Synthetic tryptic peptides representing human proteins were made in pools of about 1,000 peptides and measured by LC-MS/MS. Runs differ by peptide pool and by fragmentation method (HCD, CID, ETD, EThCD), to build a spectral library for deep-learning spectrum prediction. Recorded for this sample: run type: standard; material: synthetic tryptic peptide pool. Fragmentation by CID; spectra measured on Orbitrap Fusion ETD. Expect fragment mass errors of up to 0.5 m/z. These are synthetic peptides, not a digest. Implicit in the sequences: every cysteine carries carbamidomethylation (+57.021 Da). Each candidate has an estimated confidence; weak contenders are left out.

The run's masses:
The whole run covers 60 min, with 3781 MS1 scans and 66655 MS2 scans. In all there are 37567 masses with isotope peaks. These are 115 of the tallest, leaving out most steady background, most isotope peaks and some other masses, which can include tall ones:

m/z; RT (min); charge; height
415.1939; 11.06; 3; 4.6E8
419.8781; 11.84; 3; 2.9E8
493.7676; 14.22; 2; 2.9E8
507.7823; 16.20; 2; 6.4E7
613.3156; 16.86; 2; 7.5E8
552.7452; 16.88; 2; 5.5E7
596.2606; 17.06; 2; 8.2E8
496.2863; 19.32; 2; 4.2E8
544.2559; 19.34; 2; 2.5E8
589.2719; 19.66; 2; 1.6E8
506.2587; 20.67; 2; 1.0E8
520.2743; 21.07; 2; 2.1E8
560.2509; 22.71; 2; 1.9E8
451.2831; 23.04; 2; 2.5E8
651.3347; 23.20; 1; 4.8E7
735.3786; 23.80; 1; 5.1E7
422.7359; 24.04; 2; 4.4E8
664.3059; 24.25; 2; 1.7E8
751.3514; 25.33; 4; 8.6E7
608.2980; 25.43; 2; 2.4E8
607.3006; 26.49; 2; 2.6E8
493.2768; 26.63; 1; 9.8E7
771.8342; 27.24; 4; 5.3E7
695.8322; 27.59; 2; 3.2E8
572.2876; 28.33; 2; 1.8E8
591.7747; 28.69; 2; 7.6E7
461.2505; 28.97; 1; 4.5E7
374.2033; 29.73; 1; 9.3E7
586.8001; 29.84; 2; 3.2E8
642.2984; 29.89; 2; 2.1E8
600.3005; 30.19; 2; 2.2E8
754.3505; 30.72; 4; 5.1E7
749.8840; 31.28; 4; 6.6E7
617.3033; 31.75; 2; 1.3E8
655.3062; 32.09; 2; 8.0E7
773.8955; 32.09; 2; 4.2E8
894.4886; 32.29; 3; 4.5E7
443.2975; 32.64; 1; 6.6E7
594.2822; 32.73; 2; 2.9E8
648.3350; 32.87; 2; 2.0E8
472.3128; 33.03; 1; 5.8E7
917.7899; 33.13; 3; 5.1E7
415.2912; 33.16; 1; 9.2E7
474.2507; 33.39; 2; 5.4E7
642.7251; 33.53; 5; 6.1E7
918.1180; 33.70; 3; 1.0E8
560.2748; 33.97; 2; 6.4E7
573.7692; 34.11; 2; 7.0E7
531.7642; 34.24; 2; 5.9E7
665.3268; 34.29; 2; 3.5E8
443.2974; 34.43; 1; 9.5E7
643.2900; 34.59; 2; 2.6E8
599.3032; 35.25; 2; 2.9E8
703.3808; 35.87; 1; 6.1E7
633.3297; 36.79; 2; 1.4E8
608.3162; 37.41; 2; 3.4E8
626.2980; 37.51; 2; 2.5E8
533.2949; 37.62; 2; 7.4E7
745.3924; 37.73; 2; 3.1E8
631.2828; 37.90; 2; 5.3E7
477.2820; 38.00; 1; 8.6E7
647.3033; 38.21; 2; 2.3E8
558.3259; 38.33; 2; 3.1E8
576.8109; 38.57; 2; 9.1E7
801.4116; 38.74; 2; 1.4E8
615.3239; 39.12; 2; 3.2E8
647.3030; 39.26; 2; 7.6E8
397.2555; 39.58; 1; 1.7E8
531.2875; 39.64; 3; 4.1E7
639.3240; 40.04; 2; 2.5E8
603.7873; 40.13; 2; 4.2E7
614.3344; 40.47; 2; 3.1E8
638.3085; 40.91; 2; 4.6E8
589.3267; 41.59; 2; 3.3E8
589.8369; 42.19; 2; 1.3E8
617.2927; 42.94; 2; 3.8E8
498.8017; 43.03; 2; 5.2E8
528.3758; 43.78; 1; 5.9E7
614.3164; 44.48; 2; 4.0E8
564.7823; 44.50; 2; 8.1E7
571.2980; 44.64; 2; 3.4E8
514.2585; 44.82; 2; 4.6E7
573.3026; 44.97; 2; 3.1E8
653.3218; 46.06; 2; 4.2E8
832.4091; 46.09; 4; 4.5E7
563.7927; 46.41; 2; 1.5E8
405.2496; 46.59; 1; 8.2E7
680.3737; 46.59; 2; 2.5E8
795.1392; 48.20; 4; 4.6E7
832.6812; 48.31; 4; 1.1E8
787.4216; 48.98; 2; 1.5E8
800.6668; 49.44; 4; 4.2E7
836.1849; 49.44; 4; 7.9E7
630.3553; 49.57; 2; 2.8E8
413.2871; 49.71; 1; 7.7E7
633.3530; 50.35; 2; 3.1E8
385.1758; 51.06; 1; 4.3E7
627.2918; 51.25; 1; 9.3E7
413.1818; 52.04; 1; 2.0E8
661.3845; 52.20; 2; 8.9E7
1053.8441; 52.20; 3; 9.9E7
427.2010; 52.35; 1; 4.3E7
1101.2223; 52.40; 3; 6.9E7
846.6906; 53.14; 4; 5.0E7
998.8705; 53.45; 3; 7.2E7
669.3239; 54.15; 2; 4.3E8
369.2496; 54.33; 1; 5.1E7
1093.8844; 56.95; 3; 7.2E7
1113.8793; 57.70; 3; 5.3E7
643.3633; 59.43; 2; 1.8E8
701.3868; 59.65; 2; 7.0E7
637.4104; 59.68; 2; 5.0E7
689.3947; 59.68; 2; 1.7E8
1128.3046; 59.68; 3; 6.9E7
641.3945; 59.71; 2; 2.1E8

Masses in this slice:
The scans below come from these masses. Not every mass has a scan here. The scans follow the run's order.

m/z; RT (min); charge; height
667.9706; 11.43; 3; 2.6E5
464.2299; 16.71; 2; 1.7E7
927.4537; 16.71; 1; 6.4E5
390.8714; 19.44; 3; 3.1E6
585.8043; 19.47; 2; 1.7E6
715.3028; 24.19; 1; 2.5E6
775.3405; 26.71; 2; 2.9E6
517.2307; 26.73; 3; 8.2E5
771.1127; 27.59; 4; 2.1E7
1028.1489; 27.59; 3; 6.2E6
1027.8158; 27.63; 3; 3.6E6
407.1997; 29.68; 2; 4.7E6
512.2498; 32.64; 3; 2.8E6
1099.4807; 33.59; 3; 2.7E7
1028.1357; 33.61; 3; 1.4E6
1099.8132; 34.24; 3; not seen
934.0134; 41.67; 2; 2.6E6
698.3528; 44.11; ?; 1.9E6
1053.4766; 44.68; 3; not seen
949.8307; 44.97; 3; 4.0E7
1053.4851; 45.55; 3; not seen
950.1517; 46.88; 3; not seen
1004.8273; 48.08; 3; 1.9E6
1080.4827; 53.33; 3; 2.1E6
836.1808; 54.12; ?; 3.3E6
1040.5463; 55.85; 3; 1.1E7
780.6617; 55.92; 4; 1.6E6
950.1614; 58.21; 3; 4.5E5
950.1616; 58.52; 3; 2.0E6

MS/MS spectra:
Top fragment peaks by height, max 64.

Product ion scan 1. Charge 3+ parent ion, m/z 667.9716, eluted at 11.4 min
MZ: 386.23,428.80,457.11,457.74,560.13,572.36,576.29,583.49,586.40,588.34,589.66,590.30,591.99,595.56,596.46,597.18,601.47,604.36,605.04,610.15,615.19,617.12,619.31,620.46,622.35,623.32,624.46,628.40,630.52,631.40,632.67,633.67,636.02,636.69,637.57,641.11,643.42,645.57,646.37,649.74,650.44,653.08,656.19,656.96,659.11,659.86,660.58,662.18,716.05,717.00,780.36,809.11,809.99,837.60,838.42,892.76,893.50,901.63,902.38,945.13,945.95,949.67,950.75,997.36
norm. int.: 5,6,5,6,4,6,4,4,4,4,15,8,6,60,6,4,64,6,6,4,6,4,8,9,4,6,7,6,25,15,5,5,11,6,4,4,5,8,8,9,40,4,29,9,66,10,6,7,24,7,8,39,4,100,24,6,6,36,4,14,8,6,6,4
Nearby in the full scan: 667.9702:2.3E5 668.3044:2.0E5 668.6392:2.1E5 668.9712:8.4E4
Ion assignments: y15++ = 837.60 | y16+++ = 601.47 | y14++ or b15++ = 809.11 | y16++ = 901.63 | y17+++ = 630.52 | y12++ = 716.05 | y17++ = 945.13 | y13++ = 780.36 | b6 = 572.36
Proposed sequence: LSQGGETCQQGCPGRNPR (confidence 99%)

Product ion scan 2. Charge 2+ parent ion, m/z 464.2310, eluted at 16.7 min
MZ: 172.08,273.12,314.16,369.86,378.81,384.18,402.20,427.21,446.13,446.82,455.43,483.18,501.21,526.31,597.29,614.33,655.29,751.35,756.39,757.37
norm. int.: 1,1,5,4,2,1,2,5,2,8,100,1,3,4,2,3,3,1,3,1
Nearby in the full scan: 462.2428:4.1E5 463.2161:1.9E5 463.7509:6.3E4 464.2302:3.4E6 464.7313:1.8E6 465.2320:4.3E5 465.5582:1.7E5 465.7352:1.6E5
Ion assignments: p-H2O++ = 455.43 | y3 = 314.16 | y4 = 427.21 | y5 = 526.31 | y7-H2O++ = 369.86 | b6 = 614.33 | y7 = 756.39 | y6 = 655.29 | b5 = 501.21 | b4 = 402.20 | b6-NH3 = 597.29 | b2 = 172.08 | b7 = 751.35 | b5-H2O = 483.18 | b3 = 273.12 | b4-H2O = 384.18 | y7 iso1 = 757.37
Proposed sequence: GNTEVIHTG (confidence 99%)

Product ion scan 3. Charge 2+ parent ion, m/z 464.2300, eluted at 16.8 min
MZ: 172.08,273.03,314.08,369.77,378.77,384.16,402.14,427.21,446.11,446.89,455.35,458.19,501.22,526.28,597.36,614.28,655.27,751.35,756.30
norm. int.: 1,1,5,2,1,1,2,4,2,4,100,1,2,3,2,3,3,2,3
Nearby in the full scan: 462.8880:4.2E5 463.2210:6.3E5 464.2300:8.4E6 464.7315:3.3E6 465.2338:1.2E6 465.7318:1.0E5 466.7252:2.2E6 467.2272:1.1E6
Same precursor as scan 2 and at about the same time. The peaks in common include that scan's b5, b6, b7, y3, y4, y5, y6 and y7.
Ion assignments: p-H2O++ = 455.35 | y3 = 314.08 | y4 = 427.21 | y5 = 526.28 | b6 = 614.28 | y6 = 655.27 | y7 = 756.30 | b4 = 402.14 | y7-H2O++ = 369.77 | b5 = 501.22 | b7 = 751.35 | b2 = 172.08 | b4-H2O = 384.16
Proposed sequence: GNTEVIHTG (confidence 99%)

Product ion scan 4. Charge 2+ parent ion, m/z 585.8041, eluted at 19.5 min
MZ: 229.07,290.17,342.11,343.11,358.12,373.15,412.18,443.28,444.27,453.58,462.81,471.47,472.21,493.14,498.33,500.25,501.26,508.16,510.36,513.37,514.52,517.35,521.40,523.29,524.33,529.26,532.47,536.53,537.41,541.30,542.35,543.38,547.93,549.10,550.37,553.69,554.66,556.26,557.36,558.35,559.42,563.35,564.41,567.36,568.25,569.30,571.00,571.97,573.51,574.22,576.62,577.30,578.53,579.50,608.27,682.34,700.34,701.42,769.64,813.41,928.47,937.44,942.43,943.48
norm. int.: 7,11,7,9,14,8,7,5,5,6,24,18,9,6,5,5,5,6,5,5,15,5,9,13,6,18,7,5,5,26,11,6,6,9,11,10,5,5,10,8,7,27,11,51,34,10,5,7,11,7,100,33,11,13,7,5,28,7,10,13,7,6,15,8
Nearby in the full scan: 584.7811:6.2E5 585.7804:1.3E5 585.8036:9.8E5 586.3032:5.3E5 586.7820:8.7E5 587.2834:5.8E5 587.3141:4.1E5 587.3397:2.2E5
Ion assignments: p-H2O++ = 576.62 | y6 = 700.34 | y5 = 563.35 | y9++ = 529.26 | y8 = 942.43 | b3 = 358.12 | y7 = 813.41 | y5 iso1 = 564.41 | y8 iso1 = 943.48 | y6 iso1 = 701.42 | b5 = 608.27 | b2 = 229.07 | b8 = 937.44 | y4-H2O = 444.27 | y6-H2O = 682.34 | a4 = 443.28
Proposed sequence: LDEIHTEVSK (confidence 99%)

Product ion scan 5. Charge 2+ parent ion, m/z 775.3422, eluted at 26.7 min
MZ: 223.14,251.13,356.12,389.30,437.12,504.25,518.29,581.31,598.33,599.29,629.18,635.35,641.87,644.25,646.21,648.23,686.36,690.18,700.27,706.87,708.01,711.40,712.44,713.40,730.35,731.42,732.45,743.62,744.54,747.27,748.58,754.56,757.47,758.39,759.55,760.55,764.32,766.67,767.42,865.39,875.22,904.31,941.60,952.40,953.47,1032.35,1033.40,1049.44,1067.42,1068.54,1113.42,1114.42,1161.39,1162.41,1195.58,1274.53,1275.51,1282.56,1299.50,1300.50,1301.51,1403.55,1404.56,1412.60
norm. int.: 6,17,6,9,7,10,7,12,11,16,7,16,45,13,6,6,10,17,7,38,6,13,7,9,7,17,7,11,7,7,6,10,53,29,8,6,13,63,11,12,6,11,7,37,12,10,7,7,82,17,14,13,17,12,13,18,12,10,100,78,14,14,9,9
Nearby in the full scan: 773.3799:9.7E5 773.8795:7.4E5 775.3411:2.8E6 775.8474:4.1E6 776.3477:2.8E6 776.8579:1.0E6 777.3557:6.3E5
Ion assignments: y10 = 1299.50 | y10 iso1 = 1300.50 | p-H2O++ = 766.67 | y11++ = 706.87 | b10 = 1274.53 | b2 = 251.13 | b9 = 1161.39 | y8 = 1113.42 | b11 = 1403.55 | b10 iso1 = 1275.51 | b9++ = 581.31 | b9 iso1 = 1162.41 | b7 = 904.31 | y10-NH3 = 1282.56 | b8 = 1032.35 | y11 = 1412.60 | b11 iso1 = 1404.56 | y3 = 389.30 | y4 = 518.29 | b4 = 437.12 | b8 iso1 = 1033.40 | y5 = 646.21 | a2 = 223.14
Proposed sequence: HIGECCFQEIEK (confidence 99%)

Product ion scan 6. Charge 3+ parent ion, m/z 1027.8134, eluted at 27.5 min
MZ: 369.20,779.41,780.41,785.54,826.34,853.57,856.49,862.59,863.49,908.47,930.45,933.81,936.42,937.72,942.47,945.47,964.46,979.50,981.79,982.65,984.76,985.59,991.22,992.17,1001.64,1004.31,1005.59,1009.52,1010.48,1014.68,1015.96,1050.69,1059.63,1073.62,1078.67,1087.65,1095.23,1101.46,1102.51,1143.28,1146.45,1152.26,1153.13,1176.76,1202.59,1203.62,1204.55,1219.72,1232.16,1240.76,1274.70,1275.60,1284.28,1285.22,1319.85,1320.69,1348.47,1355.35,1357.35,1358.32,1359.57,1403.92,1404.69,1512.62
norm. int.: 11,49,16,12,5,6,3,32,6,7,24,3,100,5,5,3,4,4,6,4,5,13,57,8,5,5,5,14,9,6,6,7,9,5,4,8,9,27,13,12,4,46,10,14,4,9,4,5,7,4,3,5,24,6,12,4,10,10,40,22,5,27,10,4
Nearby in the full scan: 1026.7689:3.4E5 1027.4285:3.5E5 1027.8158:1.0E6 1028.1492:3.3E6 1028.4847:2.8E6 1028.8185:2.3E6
Ion assignments: y27+++ or a10 = 936.42 | y19++ = 991.22 | y7 = 779.41 | b23++ = 1152.26 | b27++ = 1357.35 | y17++ = 862.59 | b11 = 1101.46 | y27++ = 1403.92 | y24++ = 1284.28 | y7 iso1 = 780.41 | y22++ = 1176.76 | y9 = 1009.52 | b11 iso1 = 1102.51 | y25++ = 1319.85 | y15++ = 785.54 | b23-H2O++ = 1143.28 | y3 = 369.20 | y26++ = 1355.35 | y21++ = 1095.23 | y9 iso1 = 1010.48 | y20++ = 1059.63 | y11 = 1203.62 | b22++ = 1087.65 | y8 = 908.47 | y18++ = 942.47 | b15 = 1512.62 | b10 = 964.46 | b22-H2O++ = 1078.67 | y11 iso1 = 1204.55 | y10 = 1146.45 | y12 = 1274.70
Proposed sequence: AGFPAASQYAHPCPGPPTAGHTEPPSEPPR (confidence 99%)

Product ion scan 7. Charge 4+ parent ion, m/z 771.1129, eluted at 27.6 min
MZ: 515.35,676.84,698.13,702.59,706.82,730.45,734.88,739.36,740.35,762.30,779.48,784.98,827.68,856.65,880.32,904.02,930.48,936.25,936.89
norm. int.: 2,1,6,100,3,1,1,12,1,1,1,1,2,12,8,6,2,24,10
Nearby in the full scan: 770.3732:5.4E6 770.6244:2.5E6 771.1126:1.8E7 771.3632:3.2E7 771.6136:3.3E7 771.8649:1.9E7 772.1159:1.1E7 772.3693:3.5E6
Ion assignments: y27+++ = 936.25 | y25+++ = 880.32 | y26+++ = 904.02 | y20+++ = 706.82
Proposed sequence: AGFPAASQYAHPCPGPPTAGHTEPPSEPPR (confidence 90%)

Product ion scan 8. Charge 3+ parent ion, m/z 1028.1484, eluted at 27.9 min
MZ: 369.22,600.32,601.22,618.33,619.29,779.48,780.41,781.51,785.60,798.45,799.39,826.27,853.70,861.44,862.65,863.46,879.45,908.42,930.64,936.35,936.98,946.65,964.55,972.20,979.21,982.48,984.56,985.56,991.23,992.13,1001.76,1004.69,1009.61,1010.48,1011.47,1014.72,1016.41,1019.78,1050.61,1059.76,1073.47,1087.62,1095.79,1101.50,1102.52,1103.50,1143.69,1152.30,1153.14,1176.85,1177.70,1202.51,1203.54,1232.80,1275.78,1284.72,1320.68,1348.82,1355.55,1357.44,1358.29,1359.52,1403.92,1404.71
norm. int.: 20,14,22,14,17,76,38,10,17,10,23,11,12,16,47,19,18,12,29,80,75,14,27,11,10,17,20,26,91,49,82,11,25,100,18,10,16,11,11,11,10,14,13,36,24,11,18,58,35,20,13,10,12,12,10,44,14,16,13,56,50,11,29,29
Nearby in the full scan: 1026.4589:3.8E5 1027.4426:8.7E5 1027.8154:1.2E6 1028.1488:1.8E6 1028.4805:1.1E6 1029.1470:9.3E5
Ion assignments: y19++ = 991.23 | y27+++ = 936.35 | y7 = 779.48 | b23++ = 1152.30 | b27++ = 1357.44 | y17++ = 862.65 | y7 iso1 = 780.41 | b11 = 1101.50 | y27++ = 1403.92 | b10 = 964.55 | y9 = 1009.61 | b11 iso1 = 1102.52 | y22++ = 1176.85 | y3 = 369.22 | y15++ = 785.60 | b22++ = 1087.62 | y26++ = 1355.55 | y11 = 1203.54 | y8 = 908.42 | y20++ = 1059.76
Proposed sequence: AGFPAASQYAHPCPGPPTAGHTEPPSEPPR isolated at M+1 (confidence 75%); or AGFPAASQ(deam)YAHPCPGPPTAGHTEPPSEPPR (confidence 5%)

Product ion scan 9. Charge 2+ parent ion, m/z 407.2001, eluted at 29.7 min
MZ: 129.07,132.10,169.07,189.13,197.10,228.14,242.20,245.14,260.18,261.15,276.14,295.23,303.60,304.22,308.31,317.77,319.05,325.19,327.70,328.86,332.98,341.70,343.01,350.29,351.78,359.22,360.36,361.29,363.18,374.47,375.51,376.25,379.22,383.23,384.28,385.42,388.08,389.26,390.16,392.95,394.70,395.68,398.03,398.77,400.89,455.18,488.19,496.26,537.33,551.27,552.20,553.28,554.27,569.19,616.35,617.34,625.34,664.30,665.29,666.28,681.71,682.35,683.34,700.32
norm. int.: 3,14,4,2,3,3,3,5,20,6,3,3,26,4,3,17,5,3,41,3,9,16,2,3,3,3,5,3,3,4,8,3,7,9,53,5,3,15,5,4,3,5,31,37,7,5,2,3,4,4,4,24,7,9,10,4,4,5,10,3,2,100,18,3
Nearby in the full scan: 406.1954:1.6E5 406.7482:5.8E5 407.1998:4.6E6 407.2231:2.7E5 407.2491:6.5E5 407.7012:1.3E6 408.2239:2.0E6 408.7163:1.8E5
Ion assignments: y6 = 682.35 | p-H2O++ = 398.03 | y6 iso1 = 683.34 | y6++ or b6++ = 341.70 | y1 = 132.10 | b6-NH3 or y6-NH3 = 665.29 | b5 = 569.19 | y2 = 245.14 | b4 = 455.18 | y5 = 625.34 | b5-NH3 = 552.20 | b5-H2O = 551.27 | y3 = 359.22 | y4 = 496.26 | b2 = 189.13
Proposed sequence: MGEHNLL (confidence 99%)

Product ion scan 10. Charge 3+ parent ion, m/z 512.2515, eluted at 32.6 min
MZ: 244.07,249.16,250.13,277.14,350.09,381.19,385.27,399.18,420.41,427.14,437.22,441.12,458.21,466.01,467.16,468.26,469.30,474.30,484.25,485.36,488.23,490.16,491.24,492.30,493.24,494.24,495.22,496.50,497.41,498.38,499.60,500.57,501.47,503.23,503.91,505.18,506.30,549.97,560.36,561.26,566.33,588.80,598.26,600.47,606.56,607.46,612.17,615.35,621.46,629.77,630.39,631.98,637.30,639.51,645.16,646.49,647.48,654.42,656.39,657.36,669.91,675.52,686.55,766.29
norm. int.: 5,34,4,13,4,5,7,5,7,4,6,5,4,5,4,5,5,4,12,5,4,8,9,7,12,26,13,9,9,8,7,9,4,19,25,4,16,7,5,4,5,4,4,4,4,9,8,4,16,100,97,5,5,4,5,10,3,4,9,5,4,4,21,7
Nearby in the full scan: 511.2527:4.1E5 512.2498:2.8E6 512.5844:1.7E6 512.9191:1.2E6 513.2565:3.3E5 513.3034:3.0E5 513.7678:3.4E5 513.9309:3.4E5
Ion assignments: y10++ = 629.77 | a2 = 249.16 | y11++ = 686.55 | p-H2O+++ = 506.30 | b2 = 277.14 | b10++ = 646.49 | y4-H2O = 491.24 | y5 = 656.39 | b6 = 766.29 | b3 = 437.22 | b4 = 566.33 | y5 iso1 = 657.36 | b5 = 637.30 | y2 = 244.07 | y3 = 381.19
Proposed sequence: YICEAELFQHPK (confidence 99%)

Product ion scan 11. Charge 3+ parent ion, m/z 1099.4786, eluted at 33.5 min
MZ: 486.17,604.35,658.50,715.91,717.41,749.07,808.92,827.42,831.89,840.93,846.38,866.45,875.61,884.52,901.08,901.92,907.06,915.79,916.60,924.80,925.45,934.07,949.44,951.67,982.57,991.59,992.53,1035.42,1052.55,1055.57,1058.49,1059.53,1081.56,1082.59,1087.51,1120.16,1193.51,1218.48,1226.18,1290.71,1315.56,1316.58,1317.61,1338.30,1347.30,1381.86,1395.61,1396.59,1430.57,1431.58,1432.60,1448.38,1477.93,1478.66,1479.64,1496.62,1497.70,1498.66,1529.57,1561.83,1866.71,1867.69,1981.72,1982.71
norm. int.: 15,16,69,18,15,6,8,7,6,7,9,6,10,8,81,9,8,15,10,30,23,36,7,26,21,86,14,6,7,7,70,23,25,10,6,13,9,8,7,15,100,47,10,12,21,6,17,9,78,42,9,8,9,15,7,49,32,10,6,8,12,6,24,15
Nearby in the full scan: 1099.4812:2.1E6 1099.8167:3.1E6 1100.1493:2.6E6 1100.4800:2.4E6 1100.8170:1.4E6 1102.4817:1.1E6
Ion assignments: y11 = 1315.56 | b18++ = 991.59 | y16++ = 901.08 | y12 = 1430.57 | y9 = 1058.49 | y11++ = 658.50 | b13 = 1496.62 | y11 iso1 = 1316.58 | y12 iso1 = 1431.58 | b17++ = 934.07 | b17-H2O++ = 924.80 | y17++ = 951.67 | b18 = 1981.72 | y9 iso1 = 1059.53 | b24++ = 1347.30 | b18-H2O++ = 982.57 | y12++ = 715.91 | b12 = 1395.61 | y5 = 604.35 | b23++ = 1290.71 | b18 iso1 = 1982.71 | b13-H2O = 1478.66 | y6 = 717.41 | b20++ = 1120.16 | b17 = 1866.71 | b24-H2O++ = 1338.30 | b16-H2O++ = 875.61 | y26++ = 1477.93 | b12 iso1 = 1396.59 | y7 = 846.38 | b10 = 1193.51 | y14++ = 808.92 | b16++ = 884.52 | y10 = 1218.48 | b26++ = 1448.38 | b28++ = 1561.83 | y19++ = 1052.55 | b22++ = 1226.18 | b15++ = 840.93 | b8 = 949.44 | b17 iso1 = 1867.69 | y13 = 1529.57 | b13++ = 749.07 | b15-H2O++ = 831.89
Proposed sequence: LTQPHAWDEDSDTPSSVDPCPDEISDVQR (confidence 99%)

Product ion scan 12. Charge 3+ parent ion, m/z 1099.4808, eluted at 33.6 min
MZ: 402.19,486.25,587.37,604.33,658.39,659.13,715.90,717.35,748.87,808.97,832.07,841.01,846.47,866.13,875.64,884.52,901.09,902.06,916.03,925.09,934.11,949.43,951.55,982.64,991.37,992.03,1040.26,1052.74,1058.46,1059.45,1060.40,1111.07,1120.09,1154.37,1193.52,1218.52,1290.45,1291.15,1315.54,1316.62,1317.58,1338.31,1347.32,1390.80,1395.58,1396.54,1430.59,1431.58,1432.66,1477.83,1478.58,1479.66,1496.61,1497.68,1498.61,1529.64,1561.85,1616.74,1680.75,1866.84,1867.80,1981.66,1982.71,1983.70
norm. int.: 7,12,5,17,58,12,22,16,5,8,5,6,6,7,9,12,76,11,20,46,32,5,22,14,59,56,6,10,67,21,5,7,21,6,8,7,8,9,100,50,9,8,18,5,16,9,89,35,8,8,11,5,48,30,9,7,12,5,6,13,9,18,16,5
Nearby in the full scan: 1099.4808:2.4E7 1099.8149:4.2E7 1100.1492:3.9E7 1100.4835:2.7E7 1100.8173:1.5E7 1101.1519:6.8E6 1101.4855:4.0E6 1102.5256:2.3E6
The same precursor as scan 11 and at about the same time. The peaks in common include that scan's y12, y12++, y13, y14++, y16++, y17++, y19++ and y26++.
Ion assignments: y11 = 1315.54 | y12 = 1430.59 | y16++ = 901.09 | y9 = 1058.46 | b18++ = 991.37 | y11++ = 658.39 | y11 iso1 = 1316.62 | b13 = 1496.61 | b17-H2O++ = 925.09 | y12 iso1 = 1431.58 | b17++ = 934.11 | y12++ = 715.90 | y17++ = 951.55 | b20++ = 1120.09 | y9 iso1 = 1059.45 | b18 = 1981.66 | b24++ = 1347.32 | y5 = 604.33 | y6 = 717.35 | b12 = 1395.58 | b18 iso1 = 1982.71 | b18-H2O++ = 982.64 | b17 = 1866.84 | b16++ = 884.52 | b28++ = 1561.85 | b13-H2O = 1478.58 | y19++ = 1052.74 | b17 iso1 = 1867.80 | b12 iso1 = 1396.54 | y14++ = 808.97 | b10 = 1193.52 | y26++ = 1477.83 | b23++ = 1290.45 | y10 = 1218.52 | b20-H2O++ = 1111.07 | y3 = 402.19 | y13 = 1529.64 | y7 = 846.47 | b15++ = 841.01 | b19++ = 1040.26 | b15 = 1680.75 | b15-H2O++ = 832.07 | b25++ = 1390.80 | y14 = 1616.74 | y5-NH3 = 587.37 | b13++ = 748.87 | b8 = 949.43
Proposed sequence: LTQPHAWDEDSDTPSSVDPCPDEISDVQR (confidence 99%)

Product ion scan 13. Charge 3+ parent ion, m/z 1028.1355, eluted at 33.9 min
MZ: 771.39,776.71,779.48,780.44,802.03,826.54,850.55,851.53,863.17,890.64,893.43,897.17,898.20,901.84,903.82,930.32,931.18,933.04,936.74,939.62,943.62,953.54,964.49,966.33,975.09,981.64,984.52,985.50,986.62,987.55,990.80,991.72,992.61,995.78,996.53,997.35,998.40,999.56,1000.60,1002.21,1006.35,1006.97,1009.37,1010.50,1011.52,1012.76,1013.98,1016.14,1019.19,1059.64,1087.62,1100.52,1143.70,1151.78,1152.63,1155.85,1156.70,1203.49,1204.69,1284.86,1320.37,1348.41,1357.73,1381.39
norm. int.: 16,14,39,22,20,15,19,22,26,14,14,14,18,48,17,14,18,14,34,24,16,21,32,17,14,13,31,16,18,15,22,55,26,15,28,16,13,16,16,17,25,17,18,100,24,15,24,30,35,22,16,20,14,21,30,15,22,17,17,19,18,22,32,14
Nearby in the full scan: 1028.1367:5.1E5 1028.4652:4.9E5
Ion assignments: -
Proposed sequence: none found

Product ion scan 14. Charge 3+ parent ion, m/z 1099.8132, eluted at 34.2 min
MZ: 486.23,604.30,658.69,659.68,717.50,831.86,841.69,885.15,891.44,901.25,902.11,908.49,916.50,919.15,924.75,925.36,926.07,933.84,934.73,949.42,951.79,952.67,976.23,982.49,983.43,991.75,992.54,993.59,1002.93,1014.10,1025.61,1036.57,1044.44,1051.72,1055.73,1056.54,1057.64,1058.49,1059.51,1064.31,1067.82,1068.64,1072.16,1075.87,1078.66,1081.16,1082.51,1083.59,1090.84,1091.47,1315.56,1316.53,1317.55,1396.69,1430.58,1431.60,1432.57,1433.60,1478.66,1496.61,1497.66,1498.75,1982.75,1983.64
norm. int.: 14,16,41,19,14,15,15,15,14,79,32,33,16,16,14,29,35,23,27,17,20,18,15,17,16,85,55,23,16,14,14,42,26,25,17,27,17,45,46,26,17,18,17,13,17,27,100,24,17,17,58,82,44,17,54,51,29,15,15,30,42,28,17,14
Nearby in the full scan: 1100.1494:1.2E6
Ion assignments: b18++ = 991.75 | y16++ = 901.25 | y11 = 1315.56 | y12 = 1430.58 | y12 iso1 = 1431.60 | y9 = 1058.49 | b27++ = 1497.66 | b13 = 1496.61 | b17-NH3++ or b17-H2O++ = 925.36 | b17++ = 933.84 | y17++ = 951.79 | b8 = 949.42 | b18-H2O++ = 982.49 | b9 = 1078.66 | y5 = 604.30 | b13-H2O = 1478.66 | b15-H2O++ = 831.86 | y6 = 717.50
Proposed sequence: LTQPHAWDEDSDTPSSVDPCPDEISDVQR isolated at M+1 (confidence 85%)

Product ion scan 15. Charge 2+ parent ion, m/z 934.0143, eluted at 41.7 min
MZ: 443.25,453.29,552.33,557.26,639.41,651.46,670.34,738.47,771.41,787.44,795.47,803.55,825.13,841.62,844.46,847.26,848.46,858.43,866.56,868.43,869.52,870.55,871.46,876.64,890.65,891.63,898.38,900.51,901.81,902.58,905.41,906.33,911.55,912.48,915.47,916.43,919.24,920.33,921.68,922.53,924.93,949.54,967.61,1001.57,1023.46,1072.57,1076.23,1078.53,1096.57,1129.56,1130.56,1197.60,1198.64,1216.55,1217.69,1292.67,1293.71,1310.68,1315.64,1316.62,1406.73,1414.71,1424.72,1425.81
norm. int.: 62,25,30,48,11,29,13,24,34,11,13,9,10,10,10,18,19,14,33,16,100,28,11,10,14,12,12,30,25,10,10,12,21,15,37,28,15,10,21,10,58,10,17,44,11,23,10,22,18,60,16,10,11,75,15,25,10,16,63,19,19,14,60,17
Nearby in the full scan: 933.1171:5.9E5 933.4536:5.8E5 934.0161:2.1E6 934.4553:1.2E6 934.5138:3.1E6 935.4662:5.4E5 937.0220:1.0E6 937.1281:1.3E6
Ion assignments: y12 = 1216.55 | y13 = 1315.64 | y4 = 443.25 | y11 = 1129.56 | b14 = 1424.72 | p-H2O++ = 924.93 | y5 = 557.26 | y9 = 1001.57 | y7 = 771.41 | b9 = 866.56 | b5 = 552.33 | y8 = 900.51 | b6 = 651.46 | b13-H2O = 1292.67 | b4 = 453.29 | b7 = 738.47 | y10 = 1072.57 | b11-H2O = 1078.53 | b9-H2O = 848.46 | b14-H2O = 1406.73 | y13 iso1 = 1316.62 | b11 = 1096.57 | b14 iso1 = 1425.81 | b10 = 967.61 | y11 iso1 = 1130.56 | b13 = 1310.68 | y12 iso1 = 1217.69 | y14 = 1414.71 | y6 = 670.34 | b8 = 795.47 | y12-H2O = 1198.64 | b12 = 1197.60 | b13-H2O iso1 = 1293.71 | b10-H2O = 949.54
Proposed sequence: PLELVVSGATETLNPAQK (confidence 99%)

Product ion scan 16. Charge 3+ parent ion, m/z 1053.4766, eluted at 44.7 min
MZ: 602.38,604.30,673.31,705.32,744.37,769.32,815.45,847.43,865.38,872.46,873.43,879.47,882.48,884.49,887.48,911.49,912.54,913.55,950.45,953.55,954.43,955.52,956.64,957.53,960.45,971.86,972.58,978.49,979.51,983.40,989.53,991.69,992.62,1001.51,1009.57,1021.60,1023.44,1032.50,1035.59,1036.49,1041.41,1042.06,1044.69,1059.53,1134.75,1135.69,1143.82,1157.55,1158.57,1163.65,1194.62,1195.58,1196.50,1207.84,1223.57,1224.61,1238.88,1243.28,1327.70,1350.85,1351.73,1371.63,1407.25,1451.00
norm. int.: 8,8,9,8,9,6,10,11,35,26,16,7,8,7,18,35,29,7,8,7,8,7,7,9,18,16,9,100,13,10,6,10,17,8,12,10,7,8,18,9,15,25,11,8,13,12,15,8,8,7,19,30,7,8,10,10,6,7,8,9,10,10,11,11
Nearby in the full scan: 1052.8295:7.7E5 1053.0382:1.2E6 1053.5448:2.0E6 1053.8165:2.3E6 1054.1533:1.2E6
Ion assignments: y9 = 872.46 | b20-H2O++ = 1042.06 | b19-H2O++ = 992.62 | y9 iso1 = 873.43 | b27++ or y27++ = 1407.25 | y28++ = 1451.00 | y8 = 815.45 | b26++ = 1371.63 | y26++ = 1350.85 | y7 = 744.37 | y6 = 673.31 | y11 = 1157.55 | b19++ = 1001.51 | y17++ = 884.49 | b22-H2O++ = 1163.65
Proposed sequence: Q(deam)ESLGSESEVGWTHMEAAAVWGAAQQANGR (confidence 75%)

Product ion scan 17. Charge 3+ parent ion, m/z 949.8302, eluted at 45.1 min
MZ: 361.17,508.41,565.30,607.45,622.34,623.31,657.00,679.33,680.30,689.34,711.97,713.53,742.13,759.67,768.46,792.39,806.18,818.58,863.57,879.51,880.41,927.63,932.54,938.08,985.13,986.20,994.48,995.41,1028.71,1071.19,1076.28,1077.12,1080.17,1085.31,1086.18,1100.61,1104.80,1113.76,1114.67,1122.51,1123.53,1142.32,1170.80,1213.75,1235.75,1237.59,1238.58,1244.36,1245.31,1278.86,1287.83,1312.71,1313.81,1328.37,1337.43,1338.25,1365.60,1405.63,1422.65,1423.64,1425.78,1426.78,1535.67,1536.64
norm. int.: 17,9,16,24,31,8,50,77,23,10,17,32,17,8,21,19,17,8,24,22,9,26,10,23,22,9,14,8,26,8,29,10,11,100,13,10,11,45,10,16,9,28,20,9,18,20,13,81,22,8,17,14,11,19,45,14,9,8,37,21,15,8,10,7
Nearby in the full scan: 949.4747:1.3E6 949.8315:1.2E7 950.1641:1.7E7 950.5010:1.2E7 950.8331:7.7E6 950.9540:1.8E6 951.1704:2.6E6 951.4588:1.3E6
Ion assignments: b23++ = 1085.31 | b27++ = 1244.36 | y7 = 679.33 | b15++ = 657.00 | b24++ = 1113.76 | b29++ = 1337.43 | y14 = 1422.65 | b16++ = 713.53 | y6 = 622.34 | b23-H2O++ = 1076.28 | b25++ = 1142.32 | b22++ = 1028.71 | b20++ = 927.63 | b19++ = 863.57 | b14++ = 607.45 | y7 iso1 = 680.30 | y9 = 879.51 | b21++ = 985.13 | b9-H2O or y15++ = 768.46 | y14 iso1 = 1423.64 | b26++ = 1170.80 | y12 = 1237.59 | b29-H2O++ = 1328.37 | y8 = 792.39 | b18++ = 806.18 | b17++ = 742.13 | y14++ = 711.97 | b28++ = 1287.83 | y3 = 361.17 | y11 = 1122.51 | y5 = 565.30 | b16 = 1425.78 | b15 = 1312.71 | y10 = 994.48 | y12 iso1 = 1238.58 | y22++ = 1080.17 | b24-H2O++ = 1104.80 | b15 iso1 = 1313.81 | b8 = 689.34 | b13 = 1100.61 | y15 = 1535.67 | y13 = 1365.60 | y9 iso1 = 880.41 | y4 = 508.41 | y11 iso1 = 1123.53 | b14 = 1213.75 | y14-NH3 = 1405.63 | b28-H2O++ = 1278.86 | y10 iso1 = 995.41 | y15-H2O++ = 759.67 | y6 iso1 = 623.31 | y22-H2O++ = 1071.19 | b16 iso1 = 1426.78 | y15 iso1 = 1536.64
Proposed sequence: GLGAGHPVPSGGILVLGQDQDSLGGGFSVR (confidence 99%)

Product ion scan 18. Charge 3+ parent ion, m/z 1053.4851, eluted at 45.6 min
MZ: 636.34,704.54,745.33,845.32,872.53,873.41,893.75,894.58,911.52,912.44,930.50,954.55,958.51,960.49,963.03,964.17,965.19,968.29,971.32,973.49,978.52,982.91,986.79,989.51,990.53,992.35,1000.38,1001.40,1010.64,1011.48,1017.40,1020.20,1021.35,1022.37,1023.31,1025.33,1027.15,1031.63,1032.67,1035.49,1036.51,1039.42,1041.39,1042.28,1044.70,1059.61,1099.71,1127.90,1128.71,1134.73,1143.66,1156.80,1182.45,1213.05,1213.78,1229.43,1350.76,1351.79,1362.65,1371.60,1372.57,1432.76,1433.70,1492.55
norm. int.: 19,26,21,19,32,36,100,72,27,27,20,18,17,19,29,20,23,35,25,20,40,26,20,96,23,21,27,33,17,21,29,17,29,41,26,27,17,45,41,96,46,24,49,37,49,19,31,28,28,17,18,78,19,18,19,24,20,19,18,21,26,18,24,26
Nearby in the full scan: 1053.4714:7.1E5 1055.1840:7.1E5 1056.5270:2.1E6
Ion assignments: y10-H2O or b20-H2O++ = 1041.39 | y9 = 873.41 | b19++ = 1001.40 | b29++ = 1492.55 | b13-H2O = 1372.57 | y12 = 1229.43 | y7 = 745.33 | y14 = 1371.60 | y10 = 1059.61 | b21++ = 1143.66 | b21-H2O++ = 1134.73
Proposed sequence: QESLGSESEVGWTHMEAAAVWGAAQQAN(deam)GR (confidence 40%); or QESLGSESEVGWTHMEAAAVWGAAQQ(deam)ANGR (confidence 10%); or QESLGSESEVGWTHMEAAAVWGAAQ(deam)QANGR (confidence 10%); or QESLGSESEVGWTHMEAAAVWGAAQQANGR(cit) (confidence 5%)

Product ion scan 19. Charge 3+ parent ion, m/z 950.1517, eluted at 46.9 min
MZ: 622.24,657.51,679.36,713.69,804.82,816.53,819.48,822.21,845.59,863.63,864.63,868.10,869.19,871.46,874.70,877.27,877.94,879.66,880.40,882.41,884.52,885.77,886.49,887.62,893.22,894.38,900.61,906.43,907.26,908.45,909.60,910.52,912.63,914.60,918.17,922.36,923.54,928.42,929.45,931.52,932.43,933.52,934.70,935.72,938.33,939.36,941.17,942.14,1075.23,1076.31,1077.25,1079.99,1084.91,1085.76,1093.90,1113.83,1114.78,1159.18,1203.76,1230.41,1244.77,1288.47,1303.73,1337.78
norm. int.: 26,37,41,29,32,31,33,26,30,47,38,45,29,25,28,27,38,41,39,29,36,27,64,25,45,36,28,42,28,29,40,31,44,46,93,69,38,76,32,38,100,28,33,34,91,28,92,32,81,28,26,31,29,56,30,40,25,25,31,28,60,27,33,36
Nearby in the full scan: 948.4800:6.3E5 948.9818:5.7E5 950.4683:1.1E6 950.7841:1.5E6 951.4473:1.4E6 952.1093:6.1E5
Ion assignments: b20++ = 928.42 | b27++ = 1244.77 | b23++ = 1085.76 | b19++ = 863.63 | y7 = 679.36 | y9 = 879.66 | y18++ or y29+++ = 931.52 | b29++ = 1337.78 | b16++ = 713.69 | y27+++ or y17++ = 874.70 | b28++ = 1288.47 | y6 = 622.24
Proposed sequence: GLGAGHPVPSGGILVLGQDQ(deam)DSLGGGFSVR (confidence 30%); or GLGAGHPVPSGGILVLGQ(deam)DQDSLGGGFSVR (confidence 20%); or GLGAGHPVPSGGILVLGQDQDSLGGGFSVR isolated at M+1 (confidence 10%)

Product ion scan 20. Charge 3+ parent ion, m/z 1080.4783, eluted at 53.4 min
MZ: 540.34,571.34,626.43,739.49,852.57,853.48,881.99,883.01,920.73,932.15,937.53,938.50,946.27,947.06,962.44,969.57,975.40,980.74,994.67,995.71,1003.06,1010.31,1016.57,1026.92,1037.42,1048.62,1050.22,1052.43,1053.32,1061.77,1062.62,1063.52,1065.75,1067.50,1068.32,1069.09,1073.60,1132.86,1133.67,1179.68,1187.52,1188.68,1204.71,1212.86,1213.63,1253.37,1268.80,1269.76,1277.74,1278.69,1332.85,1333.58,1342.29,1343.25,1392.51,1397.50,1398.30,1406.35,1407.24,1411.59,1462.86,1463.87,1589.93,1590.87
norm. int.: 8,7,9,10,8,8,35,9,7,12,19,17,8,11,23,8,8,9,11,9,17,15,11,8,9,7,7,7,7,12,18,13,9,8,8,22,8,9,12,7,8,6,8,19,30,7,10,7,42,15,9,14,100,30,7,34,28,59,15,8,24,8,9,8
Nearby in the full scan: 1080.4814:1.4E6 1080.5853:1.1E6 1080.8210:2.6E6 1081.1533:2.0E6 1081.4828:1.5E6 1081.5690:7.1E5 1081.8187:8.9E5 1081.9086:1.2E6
Ion assignments: y23++ = 1342.29 | y24++ = 1406.35 | y22++ = 1277.74 | y16++ = 881.99 | y25++ = 1462.86 | b21++ or y21++ = 1212.86 | y18++ = 1003.06 | y28+++ = 1061.77 | y22-H2O++ or b22++ = 1268.80 | b13++ = 739.49 | b20++ or y20++ = 1132.86 | y15++ = 853.48 | b6-NH3 = 540.34 | b18++ = 1026.92 | y17++ = 946.27 | y10 = 1073.60 | b9 = 975.40 | y11 = 1187.52 | y13 = 1411.59 | y11 iso1 = 1188.68
Proposed sequence: GSGNLQEECEMLEGFFSHNPCLTEAIAAK (confidence 90%)

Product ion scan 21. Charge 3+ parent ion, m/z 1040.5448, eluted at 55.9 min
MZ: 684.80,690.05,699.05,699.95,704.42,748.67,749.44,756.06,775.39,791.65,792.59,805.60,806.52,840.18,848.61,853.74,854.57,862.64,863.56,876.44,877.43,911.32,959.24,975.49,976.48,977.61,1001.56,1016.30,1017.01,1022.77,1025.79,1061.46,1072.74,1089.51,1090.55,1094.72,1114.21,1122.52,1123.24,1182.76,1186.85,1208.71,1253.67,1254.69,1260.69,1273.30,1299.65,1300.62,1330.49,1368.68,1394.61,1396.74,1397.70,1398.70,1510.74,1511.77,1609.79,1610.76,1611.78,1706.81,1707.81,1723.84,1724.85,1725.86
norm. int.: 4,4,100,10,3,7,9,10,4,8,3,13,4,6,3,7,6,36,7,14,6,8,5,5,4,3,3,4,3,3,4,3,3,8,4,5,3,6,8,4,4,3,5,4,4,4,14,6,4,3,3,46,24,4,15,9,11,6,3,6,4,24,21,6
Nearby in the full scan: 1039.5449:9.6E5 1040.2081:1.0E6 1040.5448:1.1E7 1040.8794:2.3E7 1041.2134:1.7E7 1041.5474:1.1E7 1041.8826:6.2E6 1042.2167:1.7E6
Ion assignments: y13++ = 699.05 | y13 = 1396.74 | b15++ = 862.64 | y13 iso1 = 1397.70 | b15 = 1723.84 | b15 iso1 = 1724.85 | y14 = 1510.74 | y8 = 876.44 | y12 = 1299.65 | b14++ = 805.60 | b14 = 1609.79 | y14++ = 756.06 | y10 = 1089.51 | b15-NH3 = 1706.81 | b14 iso1 = 1610.76 | y12 iso1 = 1300.62 | y8 iso1 = 877.43 | b11 = 1253.67 | y20++ = 1094.72 | y9 = 975.49 | b23++ = 1273.30 | y10 iso1 = 1090.55 | y7 = 775.39 | b11 iso1 = 1254.69 | b12++ = 684.80 | b15-NH3 iso1 = 1707.81 | b12 = 1368.68 | y6 = 704.42 | b22++ = 1208.71
Proposed sequence: PFDQLFALHAIDQINPPLNVTAEIEGTR (confidence 99%)

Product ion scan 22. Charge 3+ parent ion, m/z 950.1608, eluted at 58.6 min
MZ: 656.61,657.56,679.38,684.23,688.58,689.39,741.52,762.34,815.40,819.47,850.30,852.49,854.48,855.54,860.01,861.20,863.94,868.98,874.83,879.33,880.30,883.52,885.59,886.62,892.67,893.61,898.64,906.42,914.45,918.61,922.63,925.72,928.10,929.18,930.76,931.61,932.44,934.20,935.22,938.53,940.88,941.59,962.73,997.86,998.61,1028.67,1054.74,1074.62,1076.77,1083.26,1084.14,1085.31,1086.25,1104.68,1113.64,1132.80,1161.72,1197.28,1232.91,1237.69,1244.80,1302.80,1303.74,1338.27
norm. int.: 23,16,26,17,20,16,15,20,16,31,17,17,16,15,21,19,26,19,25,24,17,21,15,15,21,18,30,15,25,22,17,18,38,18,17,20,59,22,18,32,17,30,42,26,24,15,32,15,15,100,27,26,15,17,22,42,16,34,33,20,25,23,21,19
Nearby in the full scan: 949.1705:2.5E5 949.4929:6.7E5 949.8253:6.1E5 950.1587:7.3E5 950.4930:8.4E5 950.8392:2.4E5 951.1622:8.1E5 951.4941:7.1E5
Ion assignments: b20++ = 928.10 | y7 = 679.38 | b19++ = 863.94 | b27++ = 1244.80 | y9 = 879.33 | y18++ = 931.61 | y12 = 1237.69 | y9 iso1 = 880.30
Proposed sequence: GLGAGHPVPSGGILVLGQ(deam)DQDSLGGGFSVR (confidence 35%); or GLGAGHPVPSGGILVLGQDQDSLGGGFSVR isolated at M+1 (confidence 30%); or GLGAGHPVPSGGILVLGQDQ(deam)DSLGGGFSVR (confidence 5%)

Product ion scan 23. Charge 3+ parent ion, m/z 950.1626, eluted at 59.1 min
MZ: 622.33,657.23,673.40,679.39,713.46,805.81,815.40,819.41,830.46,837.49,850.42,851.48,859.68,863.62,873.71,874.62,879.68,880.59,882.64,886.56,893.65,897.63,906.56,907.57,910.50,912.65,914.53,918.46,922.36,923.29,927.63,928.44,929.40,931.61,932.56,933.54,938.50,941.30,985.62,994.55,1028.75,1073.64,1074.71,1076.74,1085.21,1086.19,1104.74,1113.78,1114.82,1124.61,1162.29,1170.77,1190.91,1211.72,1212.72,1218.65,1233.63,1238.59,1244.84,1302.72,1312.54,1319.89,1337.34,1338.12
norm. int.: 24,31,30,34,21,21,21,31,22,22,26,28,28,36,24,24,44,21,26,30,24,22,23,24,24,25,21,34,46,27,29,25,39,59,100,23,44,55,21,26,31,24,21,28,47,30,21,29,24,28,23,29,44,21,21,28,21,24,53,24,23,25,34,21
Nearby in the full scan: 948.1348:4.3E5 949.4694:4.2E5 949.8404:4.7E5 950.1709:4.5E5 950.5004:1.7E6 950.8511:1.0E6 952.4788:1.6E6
Ion assignments: b23++ = 1085.21 | y9 = 879.68 | b19++ = 863.62 | y7 = 679.39 | b29++ = 1337.34 | b15++ = 657.23 | b22++ = 1028.75 | b20++ = 927.63 | b24++ = 1113.78 | b26++ = 1170.77 | y10 = 994.55 | y6 = 622.33 | b18++ = 805.81 | b16++ = 713.46 | y9 iso1 = 880.59
Proposed sequence: GLGAGHPVPSGGILVLGQDQDSLGGGFSVR isolated at M+1 (confidence 85%)

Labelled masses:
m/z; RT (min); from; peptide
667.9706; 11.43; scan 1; LSQGGETCQQGCPGRNPR
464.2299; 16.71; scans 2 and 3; GNTEVIHTG
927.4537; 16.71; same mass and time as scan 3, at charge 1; GNTEVIHTG
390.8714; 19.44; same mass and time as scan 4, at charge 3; LDEIHTEVSK
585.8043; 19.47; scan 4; LDEIHTEVSK
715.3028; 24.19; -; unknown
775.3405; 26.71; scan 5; HIGECCFQEIEK
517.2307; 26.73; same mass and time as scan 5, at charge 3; HIGECCFQEIEK
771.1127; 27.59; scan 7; AGFPAASQYAHPCPGPPTAGHTEPPSEPPR
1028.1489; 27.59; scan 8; AGFPAASQYAHPCPGPPTAGHTEPPSEPPR isolated at M+1 (uncertain)
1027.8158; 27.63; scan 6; AGFPAASQYAHPCPGPPTAGHTEPPSEPPR
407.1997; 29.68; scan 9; MGEHNLL
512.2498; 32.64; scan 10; YICEAELFQHPK
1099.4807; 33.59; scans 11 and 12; LTQPHAWDEDSDTPSSVDPCPDEISDVQR
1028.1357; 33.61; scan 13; unknown
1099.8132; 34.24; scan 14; LTQPHAWDEDSDTPSSVDPCPDEISDVQR isolated at M+1
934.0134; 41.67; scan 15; PLELVVSGATETLNPAQK
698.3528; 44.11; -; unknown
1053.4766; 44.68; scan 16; Q(deam)ESLGSESEVGWTHMEAAAVWGAAQQANGR (uncertain)
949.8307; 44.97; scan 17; GLGAGHPVPSGGILVLGQDQDSLGGGFSVR
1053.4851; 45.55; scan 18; QESLGSESEVGWTHMEAAAVWGAAQQAN(deam)GR (only a guess)
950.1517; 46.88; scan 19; GLGAGHPVPSGGILVLGQDQ(deam)DSLGGGFSVR (only a guess)
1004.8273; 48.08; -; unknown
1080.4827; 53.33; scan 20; GSGNLQEECEMLEGFFSHNPCLTEAIAAK
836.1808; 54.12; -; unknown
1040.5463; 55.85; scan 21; PFDQLFALHAIDQINPPLNVTAEIEGTR
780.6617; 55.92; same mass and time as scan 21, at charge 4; PFDQLFALHAIDQINPPLNVTAEIEGTR
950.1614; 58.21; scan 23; GLGAGHPVPSGGILVLGQDQDSLGGGFSVR isolated at M+1
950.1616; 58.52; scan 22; GLGAGHPVPSGGILVLGQ(deam)DQDSLGGGFSVR (only a guess)